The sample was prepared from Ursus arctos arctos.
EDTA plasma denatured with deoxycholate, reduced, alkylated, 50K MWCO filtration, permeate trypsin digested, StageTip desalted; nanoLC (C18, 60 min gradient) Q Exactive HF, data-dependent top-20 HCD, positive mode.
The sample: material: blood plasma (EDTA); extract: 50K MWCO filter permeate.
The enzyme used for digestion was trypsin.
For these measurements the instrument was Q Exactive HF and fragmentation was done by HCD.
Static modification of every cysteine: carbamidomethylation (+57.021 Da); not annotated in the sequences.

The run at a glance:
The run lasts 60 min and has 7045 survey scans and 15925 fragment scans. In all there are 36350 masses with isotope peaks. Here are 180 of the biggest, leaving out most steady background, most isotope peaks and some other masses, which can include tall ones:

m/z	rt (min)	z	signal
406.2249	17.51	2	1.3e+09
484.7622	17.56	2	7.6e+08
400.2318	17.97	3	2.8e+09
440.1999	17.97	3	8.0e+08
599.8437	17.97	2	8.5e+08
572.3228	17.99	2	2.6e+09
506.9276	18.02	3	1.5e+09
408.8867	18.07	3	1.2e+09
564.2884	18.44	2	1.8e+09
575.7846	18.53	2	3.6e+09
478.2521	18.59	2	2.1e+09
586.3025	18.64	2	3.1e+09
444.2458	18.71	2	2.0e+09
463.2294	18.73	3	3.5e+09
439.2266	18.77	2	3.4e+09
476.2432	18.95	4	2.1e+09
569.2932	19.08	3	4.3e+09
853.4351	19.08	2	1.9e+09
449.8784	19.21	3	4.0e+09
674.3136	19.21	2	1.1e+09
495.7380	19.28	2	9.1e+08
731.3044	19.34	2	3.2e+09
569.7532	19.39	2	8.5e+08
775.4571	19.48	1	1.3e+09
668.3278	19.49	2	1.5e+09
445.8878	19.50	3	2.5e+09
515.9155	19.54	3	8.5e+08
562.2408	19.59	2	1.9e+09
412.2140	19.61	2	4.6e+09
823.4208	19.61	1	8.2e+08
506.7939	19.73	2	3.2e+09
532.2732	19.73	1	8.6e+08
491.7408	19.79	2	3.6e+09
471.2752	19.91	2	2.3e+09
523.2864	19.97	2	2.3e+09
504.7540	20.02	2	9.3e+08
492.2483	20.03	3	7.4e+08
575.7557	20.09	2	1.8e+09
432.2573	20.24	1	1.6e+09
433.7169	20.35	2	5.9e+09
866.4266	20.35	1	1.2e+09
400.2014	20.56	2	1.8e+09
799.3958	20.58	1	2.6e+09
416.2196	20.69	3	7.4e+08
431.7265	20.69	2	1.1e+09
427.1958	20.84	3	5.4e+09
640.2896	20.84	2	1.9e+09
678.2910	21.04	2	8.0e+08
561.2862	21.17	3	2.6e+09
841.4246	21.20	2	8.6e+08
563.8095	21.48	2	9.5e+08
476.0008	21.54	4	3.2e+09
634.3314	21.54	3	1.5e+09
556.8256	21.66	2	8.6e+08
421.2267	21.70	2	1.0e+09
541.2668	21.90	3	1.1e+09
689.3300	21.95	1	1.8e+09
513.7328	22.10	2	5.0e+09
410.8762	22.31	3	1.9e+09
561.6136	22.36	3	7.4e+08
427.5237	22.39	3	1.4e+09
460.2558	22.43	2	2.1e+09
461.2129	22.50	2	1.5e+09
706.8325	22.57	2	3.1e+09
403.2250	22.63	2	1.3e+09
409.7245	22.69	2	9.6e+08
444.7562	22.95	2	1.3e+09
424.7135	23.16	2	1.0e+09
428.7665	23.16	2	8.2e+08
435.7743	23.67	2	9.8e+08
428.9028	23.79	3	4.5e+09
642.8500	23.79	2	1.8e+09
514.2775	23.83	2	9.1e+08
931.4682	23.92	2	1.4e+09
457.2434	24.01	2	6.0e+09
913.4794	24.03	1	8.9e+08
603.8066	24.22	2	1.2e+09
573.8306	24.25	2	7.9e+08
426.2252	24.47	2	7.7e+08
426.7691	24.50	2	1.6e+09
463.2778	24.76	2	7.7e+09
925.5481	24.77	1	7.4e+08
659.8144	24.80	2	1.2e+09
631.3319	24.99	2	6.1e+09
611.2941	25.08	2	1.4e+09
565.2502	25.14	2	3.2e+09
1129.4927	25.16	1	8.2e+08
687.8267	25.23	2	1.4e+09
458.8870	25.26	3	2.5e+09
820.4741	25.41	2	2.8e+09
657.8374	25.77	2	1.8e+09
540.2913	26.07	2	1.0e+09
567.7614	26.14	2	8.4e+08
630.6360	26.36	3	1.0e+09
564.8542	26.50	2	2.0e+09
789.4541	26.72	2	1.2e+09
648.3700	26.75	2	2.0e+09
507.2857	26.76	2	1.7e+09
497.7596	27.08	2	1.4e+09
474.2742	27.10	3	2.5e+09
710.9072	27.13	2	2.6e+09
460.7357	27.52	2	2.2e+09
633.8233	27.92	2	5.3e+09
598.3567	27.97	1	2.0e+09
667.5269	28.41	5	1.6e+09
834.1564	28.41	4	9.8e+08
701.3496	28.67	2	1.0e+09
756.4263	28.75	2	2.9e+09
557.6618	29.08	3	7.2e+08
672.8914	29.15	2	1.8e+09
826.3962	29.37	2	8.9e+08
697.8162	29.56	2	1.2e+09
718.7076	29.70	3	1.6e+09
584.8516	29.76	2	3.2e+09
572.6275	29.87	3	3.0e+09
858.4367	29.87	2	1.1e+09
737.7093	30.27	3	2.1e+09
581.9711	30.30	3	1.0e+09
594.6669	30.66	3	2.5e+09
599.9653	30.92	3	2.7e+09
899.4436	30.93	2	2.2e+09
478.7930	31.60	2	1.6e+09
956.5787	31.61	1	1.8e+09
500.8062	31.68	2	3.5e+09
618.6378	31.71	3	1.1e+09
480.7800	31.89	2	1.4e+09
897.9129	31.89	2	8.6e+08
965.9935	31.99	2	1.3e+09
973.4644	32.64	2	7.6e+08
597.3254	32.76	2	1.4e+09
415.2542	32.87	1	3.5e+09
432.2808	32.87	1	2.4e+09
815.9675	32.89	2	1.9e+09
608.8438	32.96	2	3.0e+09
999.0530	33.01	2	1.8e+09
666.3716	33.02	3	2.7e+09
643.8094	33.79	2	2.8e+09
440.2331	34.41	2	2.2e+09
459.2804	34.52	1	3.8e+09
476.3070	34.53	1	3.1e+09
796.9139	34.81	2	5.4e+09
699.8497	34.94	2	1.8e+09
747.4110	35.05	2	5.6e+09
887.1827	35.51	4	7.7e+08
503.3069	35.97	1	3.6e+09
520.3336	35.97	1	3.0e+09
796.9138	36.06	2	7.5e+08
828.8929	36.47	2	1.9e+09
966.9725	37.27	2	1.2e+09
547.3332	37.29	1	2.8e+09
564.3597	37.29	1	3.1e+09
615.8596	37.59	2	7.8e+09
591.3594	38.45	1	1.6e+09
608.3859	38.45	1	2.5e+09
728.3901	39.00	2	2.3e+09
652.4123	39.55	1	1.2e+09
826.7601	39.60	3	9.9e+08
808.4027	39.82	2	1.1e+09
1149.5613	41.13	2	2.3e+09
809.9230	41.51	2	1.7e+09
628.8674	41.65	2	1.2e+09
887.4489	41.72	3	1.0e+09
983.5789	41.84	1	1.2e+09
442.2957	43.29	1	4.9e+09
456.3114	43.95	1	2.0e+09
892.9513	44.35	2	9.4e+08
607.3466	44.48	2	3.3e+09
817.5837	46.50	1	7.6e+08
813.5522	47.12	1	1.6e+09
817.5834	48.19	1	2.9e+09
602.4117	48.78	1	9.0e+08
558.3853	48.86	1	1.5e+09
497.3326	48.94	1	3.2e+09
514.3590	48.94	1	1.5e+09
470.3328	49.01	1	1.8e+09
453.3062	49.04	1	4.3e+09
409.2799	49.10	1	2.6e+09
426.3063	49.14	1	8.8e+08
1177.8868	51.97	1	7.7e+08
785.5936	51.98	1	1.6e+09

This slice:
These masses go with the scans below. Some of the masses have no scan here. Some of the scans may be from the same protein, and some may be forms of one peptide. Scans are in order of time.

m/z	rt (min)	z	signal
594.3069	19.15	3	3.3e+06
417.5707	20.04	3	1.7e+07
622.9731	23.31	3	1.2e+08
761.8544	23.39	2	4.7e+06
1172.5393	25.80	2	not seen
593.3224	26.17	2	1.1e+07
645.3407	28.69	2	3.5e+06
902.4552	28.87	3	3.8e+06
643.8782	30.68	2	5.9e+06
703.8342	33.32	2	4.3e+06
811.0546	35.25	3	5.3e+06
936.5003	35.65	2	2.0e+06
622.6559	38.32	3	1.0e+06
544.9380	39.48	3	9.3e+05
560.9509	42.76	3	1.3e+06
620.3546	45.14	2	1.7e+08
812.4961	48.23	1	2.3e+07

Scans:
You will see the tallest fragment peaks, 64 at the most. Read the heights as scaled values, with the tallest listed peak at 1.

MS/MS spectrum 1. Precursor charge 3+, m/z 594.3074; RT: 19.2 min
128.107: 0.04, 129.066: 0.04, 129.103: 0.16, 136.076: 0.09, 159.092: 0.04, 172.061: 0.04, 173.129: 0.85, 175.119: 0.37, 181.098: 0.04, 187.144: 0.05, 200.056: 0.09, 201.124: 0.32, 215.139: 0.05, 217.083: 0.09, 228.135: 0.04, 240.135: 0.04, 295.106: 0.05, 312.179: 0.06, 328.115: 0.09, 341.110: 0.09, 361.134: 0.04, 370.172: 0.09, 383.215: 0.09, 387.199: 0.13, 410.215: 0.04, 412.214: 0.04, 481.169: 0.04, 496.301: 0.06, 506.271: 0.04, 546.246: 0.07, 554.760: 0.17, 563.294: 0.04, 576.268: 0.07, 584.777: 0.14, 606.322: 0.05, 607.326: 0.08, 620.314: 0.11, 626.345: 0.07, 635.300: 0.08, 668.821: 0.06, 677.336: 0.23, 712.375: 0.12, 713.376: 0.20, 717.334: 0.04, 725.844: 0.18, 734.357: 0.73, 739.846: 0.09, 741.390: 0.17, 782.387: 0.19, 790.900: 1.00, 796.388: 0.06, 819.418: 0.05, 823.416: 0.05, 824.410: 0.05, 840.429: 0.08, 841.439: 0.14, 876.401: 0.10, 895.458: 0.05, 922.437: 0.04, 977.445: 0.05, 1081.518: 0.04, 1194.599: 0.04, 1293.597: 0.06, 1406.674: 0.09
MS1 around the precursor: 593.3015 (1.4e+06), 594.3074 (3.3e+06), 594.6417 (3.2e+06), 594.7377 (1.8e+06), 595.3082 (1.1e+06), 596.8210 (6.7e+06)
Interpreted peaks: 175.119 (y1), 387.199 (y3), 741.390 (y7), 506.271 (y9^2), 563.294 (y10^2), 620.314 (y11^2), 677.336 (y12^2), 734.357 (y13^2), 790.900 (y14^2), 840.429 (y15^2), 201.124 (b2), 370.172 (y3-NH3), 668.821 (y12-NH3^2), 725.844 (y13-NH3^2), 782.387 (y14-NH3^2), 173.129 (a2), 228.135 (internal IN)
Candidate sequences: {"TVINNNNNRPSGIPDR": 0.75}

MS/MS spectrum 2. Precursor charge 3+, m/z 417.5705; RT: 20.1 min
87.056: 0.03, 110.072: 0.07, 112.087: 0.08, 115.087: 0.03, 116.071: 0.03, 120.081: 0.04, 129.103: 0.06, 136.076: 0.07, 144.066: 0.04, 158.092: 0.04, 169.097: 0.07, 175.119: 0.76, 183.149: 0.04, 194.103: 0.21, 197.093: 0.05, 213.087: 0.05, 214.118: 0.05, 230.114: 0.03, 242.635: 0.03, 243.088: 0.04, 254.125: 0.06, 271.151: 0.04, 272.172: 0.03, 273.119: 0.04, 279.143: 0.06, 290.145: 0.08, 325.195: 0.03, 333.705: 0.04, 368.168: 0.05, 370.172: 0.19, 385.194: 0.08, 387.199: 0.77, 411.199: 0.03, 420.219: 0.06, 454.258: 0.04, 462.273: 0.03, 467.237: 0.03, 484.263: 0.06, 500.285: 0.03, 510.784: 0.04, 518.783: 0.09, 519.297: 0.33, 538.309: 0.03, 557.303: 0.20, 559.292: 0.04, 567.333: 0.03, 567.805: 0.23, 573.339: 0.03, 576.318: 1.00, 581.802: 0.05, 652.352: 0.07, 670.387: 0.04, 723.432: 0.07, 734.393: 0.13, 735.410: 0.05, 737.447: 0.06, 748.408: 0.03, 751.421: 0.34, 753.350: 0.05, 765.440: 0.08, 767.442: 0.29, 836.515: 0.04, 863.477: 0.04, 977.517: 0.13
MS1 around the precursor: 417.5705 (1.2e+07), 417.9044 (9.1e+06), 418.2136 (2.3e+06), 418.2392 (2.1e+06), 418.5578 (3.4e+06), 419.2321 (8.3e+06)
Interpreted peaks: 175.119 (y1), 290.145 (y2), 387.199 (y3), 194.103 (y3^2), 500.285 (y4), 557.303 (y5), 670.387 (y6), 767.442 (y7), 462.273 (y8^2), 519.297 (y9^2), 576.318 (y10^2), 214.118 (b2), 484.263 (b4), 242.635 (b4^2), 751.421 (b7), 158.092 (y1-NH3), 273.119 (y2-NH3), 370.172 (y3-NH3), 510.784 (y9-NH3^2), 567.805 (y10-NH3^2), 197.093 (b2-NH3), 467.237 (b4-NH3), 734.393 (b7-NH3), 723.432 (a7), 213.087 (internal PD), 271.151 (internal NR), 385.194 (internal NNR), 87.056 (N immonium), 112.087 (R-NH3 immonium)
Candidate sequences: {"VNNRPLGIPDR": 0.75}

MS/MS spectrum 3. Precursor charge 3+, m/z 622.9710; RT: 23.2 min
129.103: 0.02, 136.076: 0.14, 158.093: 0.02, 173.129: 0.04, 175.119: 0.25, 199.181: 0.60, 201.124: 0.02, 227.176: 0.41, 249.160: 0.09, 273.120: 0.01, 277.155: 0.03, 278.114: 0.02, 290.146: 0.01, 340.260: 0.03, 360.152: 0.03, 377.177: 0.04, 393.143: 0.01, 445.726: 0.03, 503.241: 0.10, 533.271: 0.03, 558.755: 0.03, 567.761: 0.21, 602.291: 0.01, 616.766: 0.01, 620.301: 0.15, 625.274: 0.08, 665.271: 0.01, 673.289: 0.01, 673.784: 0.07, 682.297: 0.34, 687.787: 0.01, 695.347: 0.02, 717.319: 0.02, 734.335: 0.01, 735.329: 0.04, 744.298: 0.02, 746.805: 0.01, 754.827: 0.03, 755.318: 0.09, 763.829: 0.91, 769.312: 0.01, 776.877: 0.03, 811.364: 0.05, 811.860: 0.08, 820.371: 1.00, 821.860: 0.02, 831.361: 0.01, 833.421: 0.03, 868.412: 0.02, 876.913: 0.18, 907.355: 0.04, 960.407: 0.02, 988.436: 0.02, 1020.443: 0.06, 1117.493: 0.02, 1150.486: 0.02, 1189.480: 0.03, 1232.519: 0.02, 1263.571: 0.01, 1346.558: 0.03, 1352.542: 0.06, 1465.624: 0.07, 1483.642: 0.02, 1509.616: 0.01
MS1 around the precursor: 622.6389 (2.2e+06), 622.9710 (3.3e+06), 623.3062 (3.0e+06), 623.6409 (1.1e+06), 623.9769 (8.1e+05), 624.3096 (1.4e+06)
Interpreted peaks: none made
Candidate sequences: unassigned

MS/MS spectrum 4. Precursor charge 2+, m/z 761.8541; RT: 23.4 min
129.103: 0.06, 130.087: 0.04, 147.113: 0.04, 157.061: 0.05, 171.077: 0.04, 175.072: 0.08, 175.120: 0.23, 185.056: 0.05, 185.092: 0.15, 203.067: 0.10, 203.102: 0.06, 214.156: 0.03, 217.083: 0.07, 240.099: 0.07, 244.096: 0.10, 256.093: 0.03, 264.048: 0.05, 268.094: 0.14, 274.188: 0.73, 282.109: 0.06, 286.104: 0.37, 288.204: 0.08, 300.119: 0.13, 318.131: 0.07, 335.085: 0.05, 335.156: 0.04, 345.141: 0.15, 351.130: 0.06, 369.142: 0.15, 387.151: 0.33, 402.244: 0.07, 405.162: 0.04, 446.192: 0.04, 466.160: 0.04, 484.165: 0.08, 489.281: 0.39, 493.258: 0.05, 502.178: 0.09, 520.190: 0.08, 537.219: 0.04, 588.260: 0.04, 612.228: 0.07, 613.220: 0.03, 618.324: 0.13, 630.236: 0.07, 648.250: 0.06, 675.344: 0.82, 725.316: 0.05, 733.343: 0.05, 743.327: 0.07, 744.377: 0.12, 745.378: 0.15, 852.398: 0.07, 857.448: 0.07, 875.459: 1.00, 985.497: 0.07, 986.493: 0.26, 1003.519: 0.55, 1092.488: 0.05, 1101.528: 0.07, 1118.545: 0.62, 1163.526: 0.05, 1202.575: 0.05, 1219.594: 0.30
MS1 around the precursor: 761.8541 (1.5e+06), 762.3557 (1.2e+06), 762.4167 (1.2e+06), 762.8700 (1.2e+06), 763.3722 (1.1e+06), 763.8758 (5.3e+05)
Interpreted peaks: 175.120 (y1), 288.204 (y2), 402.244 (y3), 489.281 (y4), 618.324 (y5), 675.344 (y6), 875.459 (y8), 1003.519 (y9), 1118.545 (y10), 1219.594 (y11), 203.067 (b2), 405.162 (b4), 520.190 (b5), 648.250 (b6), 857.448 (y8-H2O), 986.493 (y9-NH3), 493.258 (y9-H2O^2), 1101.528 (y10-NH3), 1202.575 (y11-NH3), 185.056 (b2-H2O), 286.104 (b3-H2O), 387.151 (b4-H2O), 502.178 (b5-H2O), 630.236 (b6-H2O), 743.327 (b7-H2O), 175.072 (a2), 185.092 (internal TT-H2O), 203.102 (internal TT), 217.083 (internal TD), 300.119 (internal TTD-H2O), 318.131 (internal TTD), 345.141 (internal TDQ), 446.192 (internal TTDQ)
Candidate sequences: {"DSTTDQLSGESNLR": 0.99}

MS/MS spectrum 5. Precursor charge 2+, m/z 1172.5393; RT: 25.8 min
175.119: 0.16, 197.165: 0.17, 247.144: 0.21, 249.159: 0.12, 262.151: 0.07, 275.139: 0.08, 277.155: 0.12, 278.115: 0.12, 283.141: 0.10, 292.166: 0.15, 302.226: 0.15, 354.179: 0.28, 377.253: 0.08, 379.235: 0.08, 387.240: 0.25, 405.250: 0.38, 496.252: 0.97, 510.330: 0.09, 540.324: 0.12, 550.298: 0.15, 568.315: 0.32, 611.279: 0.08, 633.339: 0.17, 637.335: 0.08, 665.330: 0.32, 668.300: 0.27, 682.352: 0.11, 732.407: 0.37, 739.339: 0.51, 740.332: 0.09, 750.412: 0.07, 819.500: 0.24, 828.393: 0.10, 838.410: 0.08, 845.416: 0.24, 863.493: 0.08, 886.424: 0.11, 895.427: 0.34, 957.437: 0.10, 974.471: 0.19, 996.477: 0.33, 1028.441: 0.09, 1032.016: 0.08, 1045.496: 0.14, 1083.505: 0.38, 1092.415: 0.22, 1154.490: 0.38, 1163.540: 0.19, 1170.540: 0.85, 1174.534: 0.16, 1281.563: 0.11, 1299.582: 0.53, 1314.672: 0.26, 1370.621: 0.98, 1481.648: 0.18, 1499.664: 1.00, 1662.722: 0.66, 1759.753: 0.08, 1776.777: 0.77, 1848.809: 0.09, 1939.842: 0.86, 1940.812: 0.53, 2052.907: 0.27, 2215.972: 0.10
Interpreted peaks: 175.119 (y1), 262.151 (y2), 496.252 (y4), 611.279 (y5), 668.300 (y6), 739.339 (y7), 838.410 (y8), 895.427 (y9), 996.477 (y10), 1083.505 (y11), 1170.540 (y12), 1299.582 (y13), 1370.621 (y14), 1499.664 (y15), 1662.722 (y16), 1776.777 (y17), 1939.842 (y18), 2052.907 (y19), 2215.972 (y20), 292.166 (b2), 405.250 (b3), 568.315 (b4), 682.352 (b5), 845.416 (b6), 974.471 (b7), 1045.496 (b8), 1174.534 (b9), 1848.809 (b17), 1281.563 (y13-H2O), 1481.648 (y15-H2O), 1759.753 (y17-NH3), 275.139 (b2-NH3), 387.240 (b3-H2O), 550.298 (b4-H2O), 665.330 (b5-NH3), 828.393 (b6-NH3), 957.437 (b7-NH3), 377.253 (a3), 1163.540 (prec-H2O^2), 249.159 (internal YI-CO), 277.155 (internal YI), 278.115 (internal YN)
Candidate sequences: {"KYIYNYEAESSTGVAGDSFSR": 0.99}

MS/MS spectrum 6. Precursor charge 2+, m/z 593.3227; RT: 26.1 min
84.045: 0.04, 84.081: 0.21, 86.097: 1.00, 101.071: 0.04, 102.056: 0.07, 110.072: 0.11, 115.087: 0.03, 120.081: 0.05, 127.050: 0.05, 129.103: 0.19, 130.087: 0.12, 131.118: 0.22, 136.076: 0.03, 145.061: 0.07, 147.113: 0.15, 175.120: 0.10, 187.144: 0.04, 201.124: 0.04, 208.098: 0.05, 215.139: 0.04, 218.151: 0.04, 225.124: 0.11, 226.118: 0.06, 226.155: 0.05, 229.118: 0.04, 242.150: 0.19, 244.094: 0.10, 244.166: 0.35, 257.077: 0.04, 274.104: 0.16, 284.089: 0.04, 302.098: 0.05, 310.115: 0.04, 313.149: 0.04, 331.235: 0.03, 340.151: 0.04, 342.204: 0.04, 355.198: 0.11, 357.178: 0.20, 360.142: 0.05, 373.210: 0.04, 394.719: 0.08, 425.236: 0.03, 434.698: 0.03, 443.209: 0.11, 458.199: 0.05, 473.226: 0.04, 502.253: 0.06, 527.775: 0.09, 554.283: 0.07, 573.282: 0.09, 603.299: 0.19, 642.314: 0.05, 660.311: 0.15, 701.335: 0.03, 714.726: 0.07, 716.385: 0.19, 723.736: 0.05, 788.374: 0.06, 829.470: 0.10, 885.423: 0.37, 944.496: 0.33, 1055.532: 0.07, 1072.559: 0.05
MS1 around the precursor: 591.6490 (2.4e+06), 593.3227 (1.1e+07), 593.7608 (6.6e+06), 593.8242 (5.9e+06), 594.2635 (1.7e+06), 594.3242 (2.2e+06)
Interpreted peaks: 147.113 (y1), 244.166 (y2), 373.210 (y3), 502.253 (y4), 603.299 (y5), 716.385 (y6), 829.470 (y7), 944.496 (y8), 1072.559 (y9), 242.150 (b2), 357.178 (b3), 129.103 (y1-H2O), 130.087 (y1-NH3), 226.155 (y2-H2O), 355.198 (y3-H2O), 1055.532 (y9-NH3), 527.775 (y9-H2O^2), 225.124 (b2-NH3), 340.151 (b3-NH3), 187.144 (internal LT-CO), 201.124 (internal DI-CO), 215.139 (internal LT), 229.118 (internal DI), 244.094 (internal QD), 342.204 (internal DIL), 360.142 (internal TEE), 473.226 (internal LTEE), 84.045 (E-H2O immonium), 84.081 (K-NH3 immonium), 86.097 (L/I immonium), 101.071 (Q immonium), 102.056 (E immonium)
Candidate sequences: {"IQDILTEEPK": 0.99}

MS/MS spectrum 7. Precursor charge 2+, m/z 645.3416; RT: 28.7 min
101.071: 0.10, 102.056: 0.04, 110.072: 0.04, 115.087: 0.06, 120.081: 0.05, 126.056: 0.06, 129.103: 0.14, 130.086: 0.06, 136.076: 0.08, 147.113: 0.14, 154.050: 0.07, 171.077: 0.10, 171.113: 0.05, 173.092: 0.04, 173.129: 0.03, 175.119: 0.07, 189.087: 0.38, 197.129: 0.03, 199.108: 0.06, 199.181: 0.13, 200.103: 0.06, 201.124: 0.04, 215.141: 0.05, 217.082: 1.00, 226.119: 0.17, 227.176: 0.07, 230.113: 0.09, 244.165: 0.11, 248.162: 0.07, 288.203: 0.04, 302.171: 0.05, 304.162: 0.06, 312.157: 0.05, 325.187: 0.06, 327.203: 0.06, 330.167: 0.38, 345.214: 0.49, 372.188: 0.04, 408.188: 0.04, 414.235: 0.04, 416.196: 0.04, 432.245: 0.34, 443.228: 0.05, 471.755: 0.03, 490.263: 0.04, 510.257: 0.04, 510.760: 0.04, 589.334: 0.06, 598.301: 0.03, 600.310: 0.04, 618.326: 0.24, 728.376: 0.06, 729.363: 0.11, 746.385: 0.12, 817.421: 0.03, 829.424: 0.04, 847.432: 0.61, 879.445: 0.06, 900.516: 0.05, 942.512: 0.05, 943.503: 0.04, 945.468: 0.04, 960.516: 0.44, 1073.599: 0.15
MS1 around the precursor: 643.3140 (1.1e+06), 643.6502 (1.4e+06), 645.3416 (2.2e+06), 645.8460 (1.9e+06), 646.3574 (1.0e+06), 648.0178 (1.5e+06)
Interpreted peaks: 147.113 (y1), 248.162 (y2), 345.214 (y3), 432.245 (y4), 618.326 (y5), 746.385 (y6), 847.432 (y7), 960.516 (y8), 1073.599 (y9), 217.082 (b2), 330.167 (b3), 945.468 (b8), 129.103 (y1-H2O), 130.086 (y1-NH3), 327.203 (y3-H2O), 414.235 (y4-H2O), 600.310 (y5-H2O), 728.376 (y6-H2O), 729.363 (y6-NH3), 829.424 (y7-H2O), 942.512 (y8-H2O), 471.755 (y8-H2O^2), 312.157 (b3-H2O), 189.087 (a2), 302.171 (a3), 171.113 (internal PT-CO), 197.129 (internal LT-H2O), 199.108 (internal PT), 199.181 (internal IL-CO), 215.141 (internal LT), 227.176 (internal IL), 230.113 (internal TQ), 416.196 (internal TQW), 101.071 (Q immonium), 102.056 (E immonium)
Candidate sequences: {"SEILTQWSPTK": 0.99}

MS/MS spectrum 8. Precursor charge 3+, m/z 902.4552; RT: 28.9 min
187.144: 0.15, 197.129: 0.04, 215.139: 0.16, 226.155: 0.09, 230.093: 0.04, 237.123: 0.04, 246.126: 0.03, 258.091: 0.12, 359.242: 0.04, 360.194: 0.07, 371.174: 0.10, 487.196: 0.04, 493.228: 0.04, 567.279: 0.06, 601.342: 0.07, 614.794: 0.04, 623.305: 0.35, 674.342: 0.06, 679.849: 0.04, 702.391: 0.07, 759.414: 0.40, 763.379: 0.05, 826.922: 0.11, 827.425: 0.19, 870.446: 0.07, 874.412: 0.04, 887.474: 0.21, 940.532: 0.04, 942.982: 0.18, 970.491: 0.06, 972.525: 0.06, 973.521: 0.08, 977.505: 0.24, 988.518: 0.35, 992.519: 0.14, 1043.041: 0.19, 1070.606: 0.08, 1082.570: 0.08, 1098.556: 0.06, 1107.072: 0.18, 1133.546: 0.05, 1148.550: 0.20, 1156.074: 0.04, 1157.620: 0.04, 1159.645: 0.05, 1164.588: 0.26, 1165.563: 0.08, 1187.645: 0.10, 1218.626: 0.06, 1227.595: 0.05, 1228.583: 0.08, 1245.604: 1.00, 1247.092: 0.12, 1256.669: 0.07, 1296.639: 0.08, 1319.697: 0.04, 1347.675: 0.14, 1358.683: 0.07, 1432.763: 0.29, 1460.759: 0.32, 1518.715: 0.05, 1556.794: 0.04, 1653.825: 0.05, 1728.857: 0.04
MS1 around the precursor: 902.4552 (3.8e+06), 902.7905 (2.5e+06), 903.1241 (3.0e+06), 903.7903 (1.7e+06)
Interpreted peaks: 359.242 (y3), 601.342 (y5), 702.391 (y6), 759.414 (y7), 887.474 (y8), 988.518 (y9), 1148.550 (y10), 1245.604 (y11), 623.305 (y11^2), 1358.683 (y12), 679.849 (y12^2), 1518.715 (y13), 1728.857 (y15), 942.982 (y16^2), 992.519 (y17^2), 1043.041 (y18^2), 1107.072 (y19^2), 1164.588 (y20^2), 1296.639 (y22^2), 215.139 (b2), 493.228 (b4), 977.505 (b8), 1187.645 (b10), 1347.675 (b11), 674.342 (b11^2), 1460.759 (b12), 870.446 (y8-NH3), 1227.595 (y11-H2O), 1228.583 (y11-NH3), 614.794 (y11-NH3^2), 1098.556 (y19-NH3^2), 1156.074 (y20-NH3^2), 197.129 (b2-H2O), 360.194 (b3-H2O), 187.144 (a2), 1159.645 (a10), 1432.763 (a12), 258.091 (internal PC), 371.174 (internal PIC), 487.196 (internal PCTQ)
Candidate sequences: {"LTYDQTVRPICLPCTQGTNQALR": 0.99}

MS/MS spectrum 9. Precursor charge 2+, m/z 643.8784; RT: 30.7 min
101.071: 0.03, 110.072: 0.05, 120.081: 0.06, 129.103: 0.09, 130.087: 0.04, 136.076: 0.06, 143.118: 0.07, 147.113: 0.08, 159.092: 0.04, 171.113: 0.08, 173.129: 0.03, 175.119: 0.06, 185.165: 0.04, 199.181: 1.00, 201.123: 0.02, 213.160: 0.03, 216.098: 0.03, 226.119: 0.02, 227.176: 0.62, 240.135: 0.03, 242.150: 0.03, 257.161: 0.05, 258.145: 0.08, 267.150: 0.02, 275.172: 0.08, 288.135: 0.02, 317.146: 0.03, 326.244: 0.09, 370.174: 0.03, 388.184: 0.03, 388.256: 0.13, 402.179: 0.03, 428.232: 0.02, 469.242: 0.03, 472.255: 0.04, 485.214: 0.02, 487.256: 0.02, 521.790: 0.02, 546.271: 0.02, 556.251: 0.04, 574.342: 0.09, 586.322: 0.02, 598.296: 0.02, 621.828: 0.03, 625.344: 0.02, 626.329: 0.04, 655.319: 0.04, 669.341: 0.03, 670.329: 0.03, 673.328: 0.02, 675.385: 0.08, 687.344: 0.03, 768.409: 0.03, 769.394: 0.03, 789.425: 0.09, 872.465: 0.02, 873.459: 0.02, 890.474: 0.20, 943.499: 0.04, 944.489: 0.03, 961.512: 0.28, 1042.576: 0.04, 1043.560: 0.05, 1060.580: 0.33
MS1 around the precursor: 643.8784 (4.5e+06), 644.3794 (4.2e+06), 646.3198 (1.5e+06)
Interpreted peaks: 147.113 (y1), 275.172 (y2), 388.256 (y3), 675.385 (y5), 789.425 (y6), 890.474 (y7), 961.512 (y8), 1060.580 (y9), 227.176 (b2), 326.244 (b3), 129.103 (y1-H2O), 130.087 (y1-NH3), 257.161 (y2-H2O), 258.145 (y2-NH3), 872.465 (y7-H2O), 943.499 (y8-H2O), 944.489 (y8-NH3), 472.255 (y8-H2O^2), 1042.576 (y9-H2O), 1043.560 (y9-NH3), 521.790 (y9-H2O^2), 199.181 (a2), 143.118 (internal VA-CO), 171.113 (internal VA), 185.165 (internal IV-CO), 213.160 (internal IV), 216.098 (internal TN), 242.150 (internal LQ), 288.135 (internal TW), 317.146 (internal TNT), 388.184 (internal ATNT), 402.179 (internal NTW), 428.232 (internal WLQ), 101.071 (Q immonium), 159.092 (W immonium)
Candidate sequences: {"LIVATNTWLQK": 0.99}

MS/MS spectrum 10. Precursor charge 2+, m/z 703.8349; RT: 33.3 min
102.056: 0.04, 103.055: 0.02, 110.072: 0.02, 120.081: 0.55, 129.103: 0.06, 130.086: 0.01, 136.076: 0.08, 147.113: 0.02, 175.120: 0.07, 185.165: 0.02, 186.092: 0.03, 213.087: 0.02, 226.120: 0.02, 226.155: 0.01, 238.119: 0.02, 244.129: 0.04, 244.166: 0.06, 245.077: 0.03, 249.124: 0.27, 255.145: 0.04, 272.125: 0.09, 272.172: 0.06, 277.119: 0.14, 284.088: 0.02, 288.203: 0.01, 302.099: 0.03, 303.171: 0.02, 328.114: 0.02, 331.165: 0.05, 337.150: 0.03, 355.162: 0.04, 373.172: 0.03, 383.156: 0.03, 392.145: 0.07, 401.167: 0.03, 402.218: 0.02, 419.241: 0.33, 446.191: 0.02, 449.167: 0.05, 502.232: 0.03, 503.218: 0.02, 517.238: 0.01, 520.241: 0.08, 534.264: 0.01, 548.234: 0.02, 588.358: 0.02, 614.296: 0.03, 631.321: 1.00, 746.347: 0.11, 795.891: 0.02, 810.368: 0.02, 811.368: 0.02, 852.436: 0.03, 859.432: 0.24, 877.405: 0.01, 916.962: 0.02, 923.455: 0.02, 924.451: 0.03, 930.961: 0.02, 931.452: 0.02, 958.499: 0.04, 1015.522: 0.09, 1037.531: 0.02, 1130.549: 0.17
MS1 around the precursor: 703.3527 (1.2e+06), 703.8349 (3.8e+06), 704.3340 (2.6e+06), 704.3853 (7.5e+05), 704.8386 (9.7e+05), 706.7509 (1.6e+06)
Interpreted peaks: 175.120 (y1), 272.172 (y2), 419.241 (y3), 534.264 (y4), 631.321 (y5), 746.347 (y6), 859.432 (y7), 958.499 (y8), 1015.522 (y9), 1130.549 (y10), 277.119 (b2), 392.145 (b3), 449.167 (b4), 548.234 (b5), 255.145 (y2-NH3), 402.218 (y3-NH3), 517.238 (y4-NH3), 614.296 (y5-NH3), 249.124 (a2), 520.241 (a5), 213.087 (internal DP), 245.077 (internal ED), 272.125 (internal DGV), 284.088 (internal EDG-H2O), 302.099 (internal EDG), 328.114 (internal DPD), 401.167 (internal EDGV), 102.056 (E immonium), 120.081 (F immonium)
Candidate sequences: {"FEDGVLDPDFPR": 0.99}

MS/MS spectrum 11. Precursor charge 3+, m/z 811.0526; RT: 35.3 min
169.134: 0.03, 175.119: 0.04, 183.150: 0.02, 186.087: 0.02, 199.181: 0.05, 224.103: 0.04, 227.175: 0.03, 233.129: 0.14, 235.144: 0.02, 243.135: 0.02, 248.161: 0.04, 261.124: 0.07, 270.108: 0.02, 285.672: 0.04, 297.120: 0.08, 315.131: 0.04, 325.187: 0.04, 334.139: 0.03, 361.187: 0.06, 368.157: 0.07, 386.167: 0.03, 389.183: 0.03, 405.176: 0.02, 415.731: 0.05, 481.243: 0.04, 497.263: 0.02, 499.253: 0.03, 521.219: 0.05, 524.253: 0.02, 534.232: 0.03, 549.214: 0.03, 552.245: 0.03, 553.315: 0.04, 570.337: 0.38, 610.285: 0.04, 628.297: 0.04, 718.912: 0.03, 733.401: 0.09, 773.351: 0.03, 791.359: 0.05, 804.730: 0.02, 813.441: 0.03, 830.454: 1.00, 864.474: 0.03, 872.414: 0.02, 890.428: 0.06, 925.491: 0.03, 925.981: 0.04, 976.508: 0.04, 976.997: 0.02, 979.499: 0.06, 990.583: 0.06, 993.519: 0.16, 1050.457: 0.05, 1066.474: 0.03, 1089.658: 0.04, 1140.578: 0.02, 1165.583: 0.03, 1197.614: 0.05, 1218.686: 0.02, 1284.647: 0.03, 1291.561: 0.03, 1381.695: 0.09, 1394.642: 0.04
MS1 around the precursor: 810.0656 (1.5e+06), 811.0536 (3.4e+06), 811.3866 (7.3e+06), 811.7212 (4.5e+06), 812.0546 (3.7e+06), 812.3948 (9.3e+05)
Interpreted peaks: 175.119 (y1), 570.337 (y5), 285.672 (y5^2), 733.401 (y6), 830.454 (y7), 415.731 (y7^2), 993.519 (y8), 497.263 (y8^2), 1140.578 (y9), 1197.614 (y10), 1284.647 (y11), 1381.695 (y12), 315.131 (b3), 386.167 (b4), 499.253 (b5), 628.297 (b6), 791.359 (b7), 890.428 (b8), 1050.457 (b9), 1291.561 (b12), 553.315 (y5-NH3), 297.120 (b3-H2O), 368.157 (b4-H2O), 481.243 (b5-H2O), 610.285 (b6-H2O), 773.351 (b7-H2O), 872.414 (b8-H2O), 186.087 (internal GQ), 233.129 (internal YP-CO), 243.135 (internal LE), 261.124 (internal YP), 325.187 (internal PVQ), 389.183 (internal PSGF), 552.245 (internal PSGFY)
Candidate sequences: {"EGQALEYVCPSGFYPYPVQAR": 0.99}
Probably mixed in: ADFAEVSKVVTDLTK/2 at m/z 811.94, with 248.161 (y2), 334.139 (b3), 405.176 (b4), 990.583 (y9), 1089.658 (y10)

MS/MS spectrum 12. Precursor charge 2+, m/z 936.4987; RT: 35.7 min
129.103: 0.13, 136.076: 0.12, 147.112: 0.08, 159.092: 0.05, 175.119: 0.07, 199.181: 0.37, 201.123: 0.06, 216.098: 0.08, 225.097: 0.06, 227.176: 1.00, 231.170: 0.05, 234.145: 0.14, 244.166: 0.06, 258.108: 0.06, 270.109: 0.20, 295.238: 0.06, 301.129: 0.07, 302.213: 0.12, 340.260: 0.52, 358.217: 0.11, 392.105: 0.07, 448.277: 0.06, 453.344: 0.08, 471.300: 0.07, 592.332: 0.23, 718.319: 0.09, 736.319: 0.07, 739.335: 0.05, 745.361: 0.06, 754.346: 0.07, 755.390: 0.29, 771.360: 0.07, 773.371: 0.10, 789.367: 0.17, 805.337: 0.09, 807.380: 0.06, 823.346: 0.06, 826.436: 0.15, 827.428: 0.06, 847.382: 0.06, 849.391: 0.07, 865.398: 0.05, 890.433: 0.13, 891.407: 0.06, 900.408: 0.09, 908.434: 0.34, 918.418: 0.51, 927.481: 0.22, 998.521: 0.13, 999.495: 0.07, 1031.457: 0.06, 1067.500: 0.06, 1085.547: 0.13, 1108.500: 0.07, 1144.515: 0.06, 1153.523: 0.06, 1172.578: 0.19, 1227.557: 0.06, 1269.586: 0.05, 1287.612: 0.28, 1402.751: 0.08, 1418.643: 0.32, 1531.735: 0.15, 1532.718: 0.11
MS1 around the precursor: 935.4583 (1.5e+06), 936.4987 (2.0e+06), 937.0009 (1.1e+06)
Interpreted peaks: 147.112 (y1), 234.145 (y2), 448.277 (y4), 592.332 (y6), 755.390 (y7), 826.436 (y8), 927.481 (y9), 998.521 (y10), 1085.547 (y11), 1172.578 (y12), 1287.612 (y13), 1418.643 (y14), 1531.735 (y15), 227.176 (b2), 340.260 (b3), 453.344 (b4), 129.103 (y1-H2O), 1269.586 (y13-H2O), 199.181 (a2), 201.123 (internal IS), 358.217 (internal LLM), 471.300 (internal LLLM), 136.076 (Y immonium)
Candidate sequences: {"LLLLMDSSATAYGSTISK at M+1": 0.99}

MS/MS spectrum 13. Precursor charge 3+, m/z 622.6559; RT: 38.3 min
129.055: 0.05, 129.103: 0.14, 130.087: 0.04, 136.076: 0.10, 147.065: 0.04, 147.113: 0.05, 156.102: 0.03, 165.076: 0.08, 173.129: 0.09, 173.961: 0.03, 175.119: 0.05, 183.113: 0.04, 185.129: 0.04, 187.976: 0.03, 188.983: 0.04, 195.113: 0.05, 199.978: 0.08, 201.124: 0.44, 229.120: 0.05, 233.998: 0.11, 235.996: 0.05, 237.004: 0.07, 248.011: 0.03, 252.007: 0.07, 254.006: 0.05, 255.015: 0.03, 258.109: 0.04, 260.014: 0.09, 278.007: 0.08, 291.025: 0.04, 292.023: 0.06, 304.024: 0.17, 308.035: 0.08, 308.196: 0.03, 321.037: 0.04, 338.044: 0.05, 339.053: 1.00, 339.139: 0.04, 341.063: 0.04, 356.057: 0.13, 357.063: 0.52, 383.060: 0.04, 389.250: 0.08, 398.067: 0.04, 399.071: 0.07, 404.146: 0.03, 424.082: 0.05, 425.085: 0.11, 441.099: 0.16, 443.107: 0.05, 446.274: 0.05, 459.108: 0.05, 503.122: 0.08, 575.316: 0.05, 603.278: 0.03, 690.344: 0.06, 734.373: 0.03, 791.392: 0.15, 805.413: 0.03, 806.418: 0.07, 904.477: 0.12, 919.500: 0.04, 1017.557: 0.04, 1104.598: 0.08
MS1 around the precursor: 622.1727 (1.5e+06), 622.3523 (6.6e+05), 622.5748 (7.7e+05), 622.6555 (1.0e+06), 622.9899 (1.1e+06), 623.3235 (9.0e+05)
Interpreted peaks: 147.113 (y1), 389.250 (y4), 575.316 (y6), 690.344 (y7), 791.392 (y8), 904.477 (y9), 1017.557 (y10), 1104.598 (y11), 229.120 (b2), 129.103 (y1-H2O), 130.087 (y1-NH3), 201.124 (a2), 136.076 (Y immonium)
Candidate sequences: {"DIQEYLSILTDADGKGK": 0.99}

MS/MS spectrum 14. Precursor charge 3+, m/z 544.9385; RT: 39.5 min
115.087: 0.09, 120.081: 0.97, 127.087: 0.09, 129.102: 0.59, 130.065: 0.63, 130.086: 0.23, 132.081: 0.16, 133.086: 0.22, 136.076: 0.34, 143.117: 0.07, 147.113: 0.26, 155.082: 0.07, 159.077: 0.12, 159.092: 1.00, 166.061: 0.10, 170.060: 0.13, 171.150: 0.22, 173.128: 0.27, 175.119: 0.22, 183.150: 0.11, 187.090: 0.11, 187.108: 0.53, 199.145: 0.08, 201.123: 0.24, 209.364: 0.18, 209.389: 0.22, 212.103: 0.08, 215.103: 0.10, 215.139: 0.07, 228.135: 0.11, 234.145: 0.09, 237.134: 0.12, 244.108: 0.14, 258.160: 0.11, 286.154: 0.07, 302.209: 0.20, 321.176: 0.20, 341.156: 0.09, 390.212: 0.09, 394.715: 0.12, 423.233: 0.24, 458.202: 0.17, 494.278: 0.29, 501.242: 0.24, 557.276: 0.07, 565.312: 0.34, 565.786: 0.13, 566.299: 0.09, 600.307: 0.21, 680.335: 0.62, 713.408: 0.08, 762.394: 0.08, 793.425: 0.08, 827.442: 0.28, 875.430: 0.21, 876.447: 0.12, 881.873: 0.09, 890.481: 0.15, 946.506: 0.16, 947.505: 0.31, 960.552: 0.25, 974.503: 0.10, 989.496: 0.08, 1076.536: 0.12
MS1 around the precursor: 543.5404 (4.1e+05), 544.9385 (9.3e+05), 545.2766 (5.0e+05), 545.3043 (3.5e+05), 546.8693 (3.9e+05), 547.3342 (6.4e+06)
Interpreted peaks: 175.119 (y1), 423.233 (y3), 494.278 (y4), 565.312 (y5), 680.335 (y6), 793.425 (y7), 890.481 (y8), 947.505 (y9), 1076.536 (y10), 215.103 (b2), 458.202 (b4), 557.276 (b5), 258.160 (y2-H2O), 187.108 (a2), 120.081 (F immonium), 159.092 (W immonium)
Candidate sequences: {"DVWGVEGPIDAAFTR": 0.99}

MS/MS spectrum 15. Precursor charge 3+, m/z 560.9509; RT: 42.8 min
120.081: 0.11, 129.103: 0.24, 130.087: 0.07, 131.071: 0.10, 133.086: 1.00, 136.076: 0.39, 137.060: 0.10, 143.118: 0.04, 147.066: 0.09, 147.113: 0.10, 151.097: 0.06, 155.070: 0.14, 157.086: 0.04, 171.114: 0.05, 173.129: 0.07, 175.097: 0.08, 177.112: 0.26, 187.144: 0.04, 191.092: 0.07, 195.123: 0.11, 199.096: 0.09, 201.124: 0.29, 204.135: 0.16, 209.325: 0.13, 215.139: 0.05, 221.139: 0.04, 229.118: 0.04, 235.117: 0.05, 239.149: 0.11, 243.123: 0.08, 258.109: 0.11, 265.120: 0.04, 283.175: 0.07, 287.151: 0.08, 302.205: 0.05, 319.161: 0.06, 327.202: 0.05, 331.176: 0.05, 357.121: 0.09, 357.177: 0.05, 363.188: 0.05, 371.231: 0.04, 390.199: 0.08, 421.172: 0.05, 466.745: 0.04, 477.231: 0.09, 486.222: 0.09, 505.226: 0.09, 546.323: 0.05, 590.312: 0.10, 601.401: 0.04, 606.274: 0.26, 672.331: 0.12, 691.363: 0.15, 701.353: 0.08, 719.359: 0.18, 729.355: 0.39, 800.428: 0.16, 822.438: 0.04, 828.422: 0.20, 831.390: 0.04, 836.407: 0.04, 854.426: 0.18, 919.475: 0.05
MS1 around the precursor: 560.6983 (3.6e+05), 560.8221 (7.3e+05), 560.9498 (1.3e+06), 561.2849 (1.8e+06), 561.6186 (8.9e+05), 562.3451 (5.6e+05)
Compared with scan 13, the neutral mass is about 185.11 Da lighter. The peaks in common include scan 13's b2 and y1. Moved by the same mass: scan 13's y4 to 204.135 (y2 here), y6 to 390.199 (y4 here), y7 to 505.226 (y5 here), y8 to 606.274 (y6 here), y9 to 719.359 (y7 here).
Interpreted peaks: 147.113 (y1), 204.135 (y2), 319.161 (y3), 390.199 (y4), 505.226 (y5), 606.274 (y6), 719.359 (y7), 919.475 (y9), 229.118 (b2), 357.177 (b3), 486.222 (b4), 129.103 (y1-H2O), 130.087 (y1-NH3), 701.353 (y7-H2O), 831.390 (b7-H2O), 201.124 (a2), 421.172 (internal QEY), 136.076 (Y immonium)
Candidate sequences: {"DIQEYLSILTDADGK": 0.99}

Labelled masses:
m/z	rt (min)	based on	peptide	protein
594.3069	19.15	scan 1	TVINNNNNRPSGIPDR (uncertain)	-
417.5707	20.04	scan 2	VNNRPLGIPDR (uncertain)	-
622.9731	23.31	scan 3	unassigned	-
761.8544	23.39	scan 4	DSTTDQLSGESNLR	APOB
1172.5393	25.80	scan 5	KYIYNYEAESSTGVAGDSFSR	APOB
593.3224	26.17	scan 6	IQDILTEEPK	PON1
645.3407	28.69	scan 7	SEILTQWSPTK	APOB
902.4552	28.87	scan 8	LTYDQTVRPICLPCTQGTNQALR	CFB
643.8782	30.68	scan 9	LIVATNTWLQK	APOB
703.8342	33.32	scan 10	FEDGVLDPDFPR	VTN
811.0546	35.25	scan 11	EGQALEYVCPSGFYPYPVQAR	CFB
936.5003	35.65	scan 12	LLLLMDSSATAYGSTISK at M+1	APOB
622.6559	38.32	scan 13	DIQEYLSILTDADGKGK	APOB
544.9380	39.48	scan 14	DVWGVEGPIDAAFTR	VTN
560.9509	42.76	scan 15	DIQEYLSILTDADGK	APOB
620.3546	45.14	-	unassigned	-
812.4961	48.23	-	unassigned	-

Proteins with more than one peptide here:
- Scans 4, 5, 7, 9, 12, 13 and 15: 7 peptides of Apolipoprotein B-100 (APOB, A0A8M1F8I6, Ursus maritimus). These scans cover residues 44-64, 1129-1157, 1224-1234, 1502-1515 and 4323-4339 of its 4441 residues.
- Scans 8 and 11: 2 peptides of Complement factor B (CFB, A0A452SH51, Ursus americanus). These scans cover residues 54-74 and 586-608 of its 768 residues.
- Scans 10 and 14: 2 peptides of Vitronectin (VTN, A0A384CFD0, Ursus maritimus). These scans cover residues 190-204 and 222-233 of its 470 residues.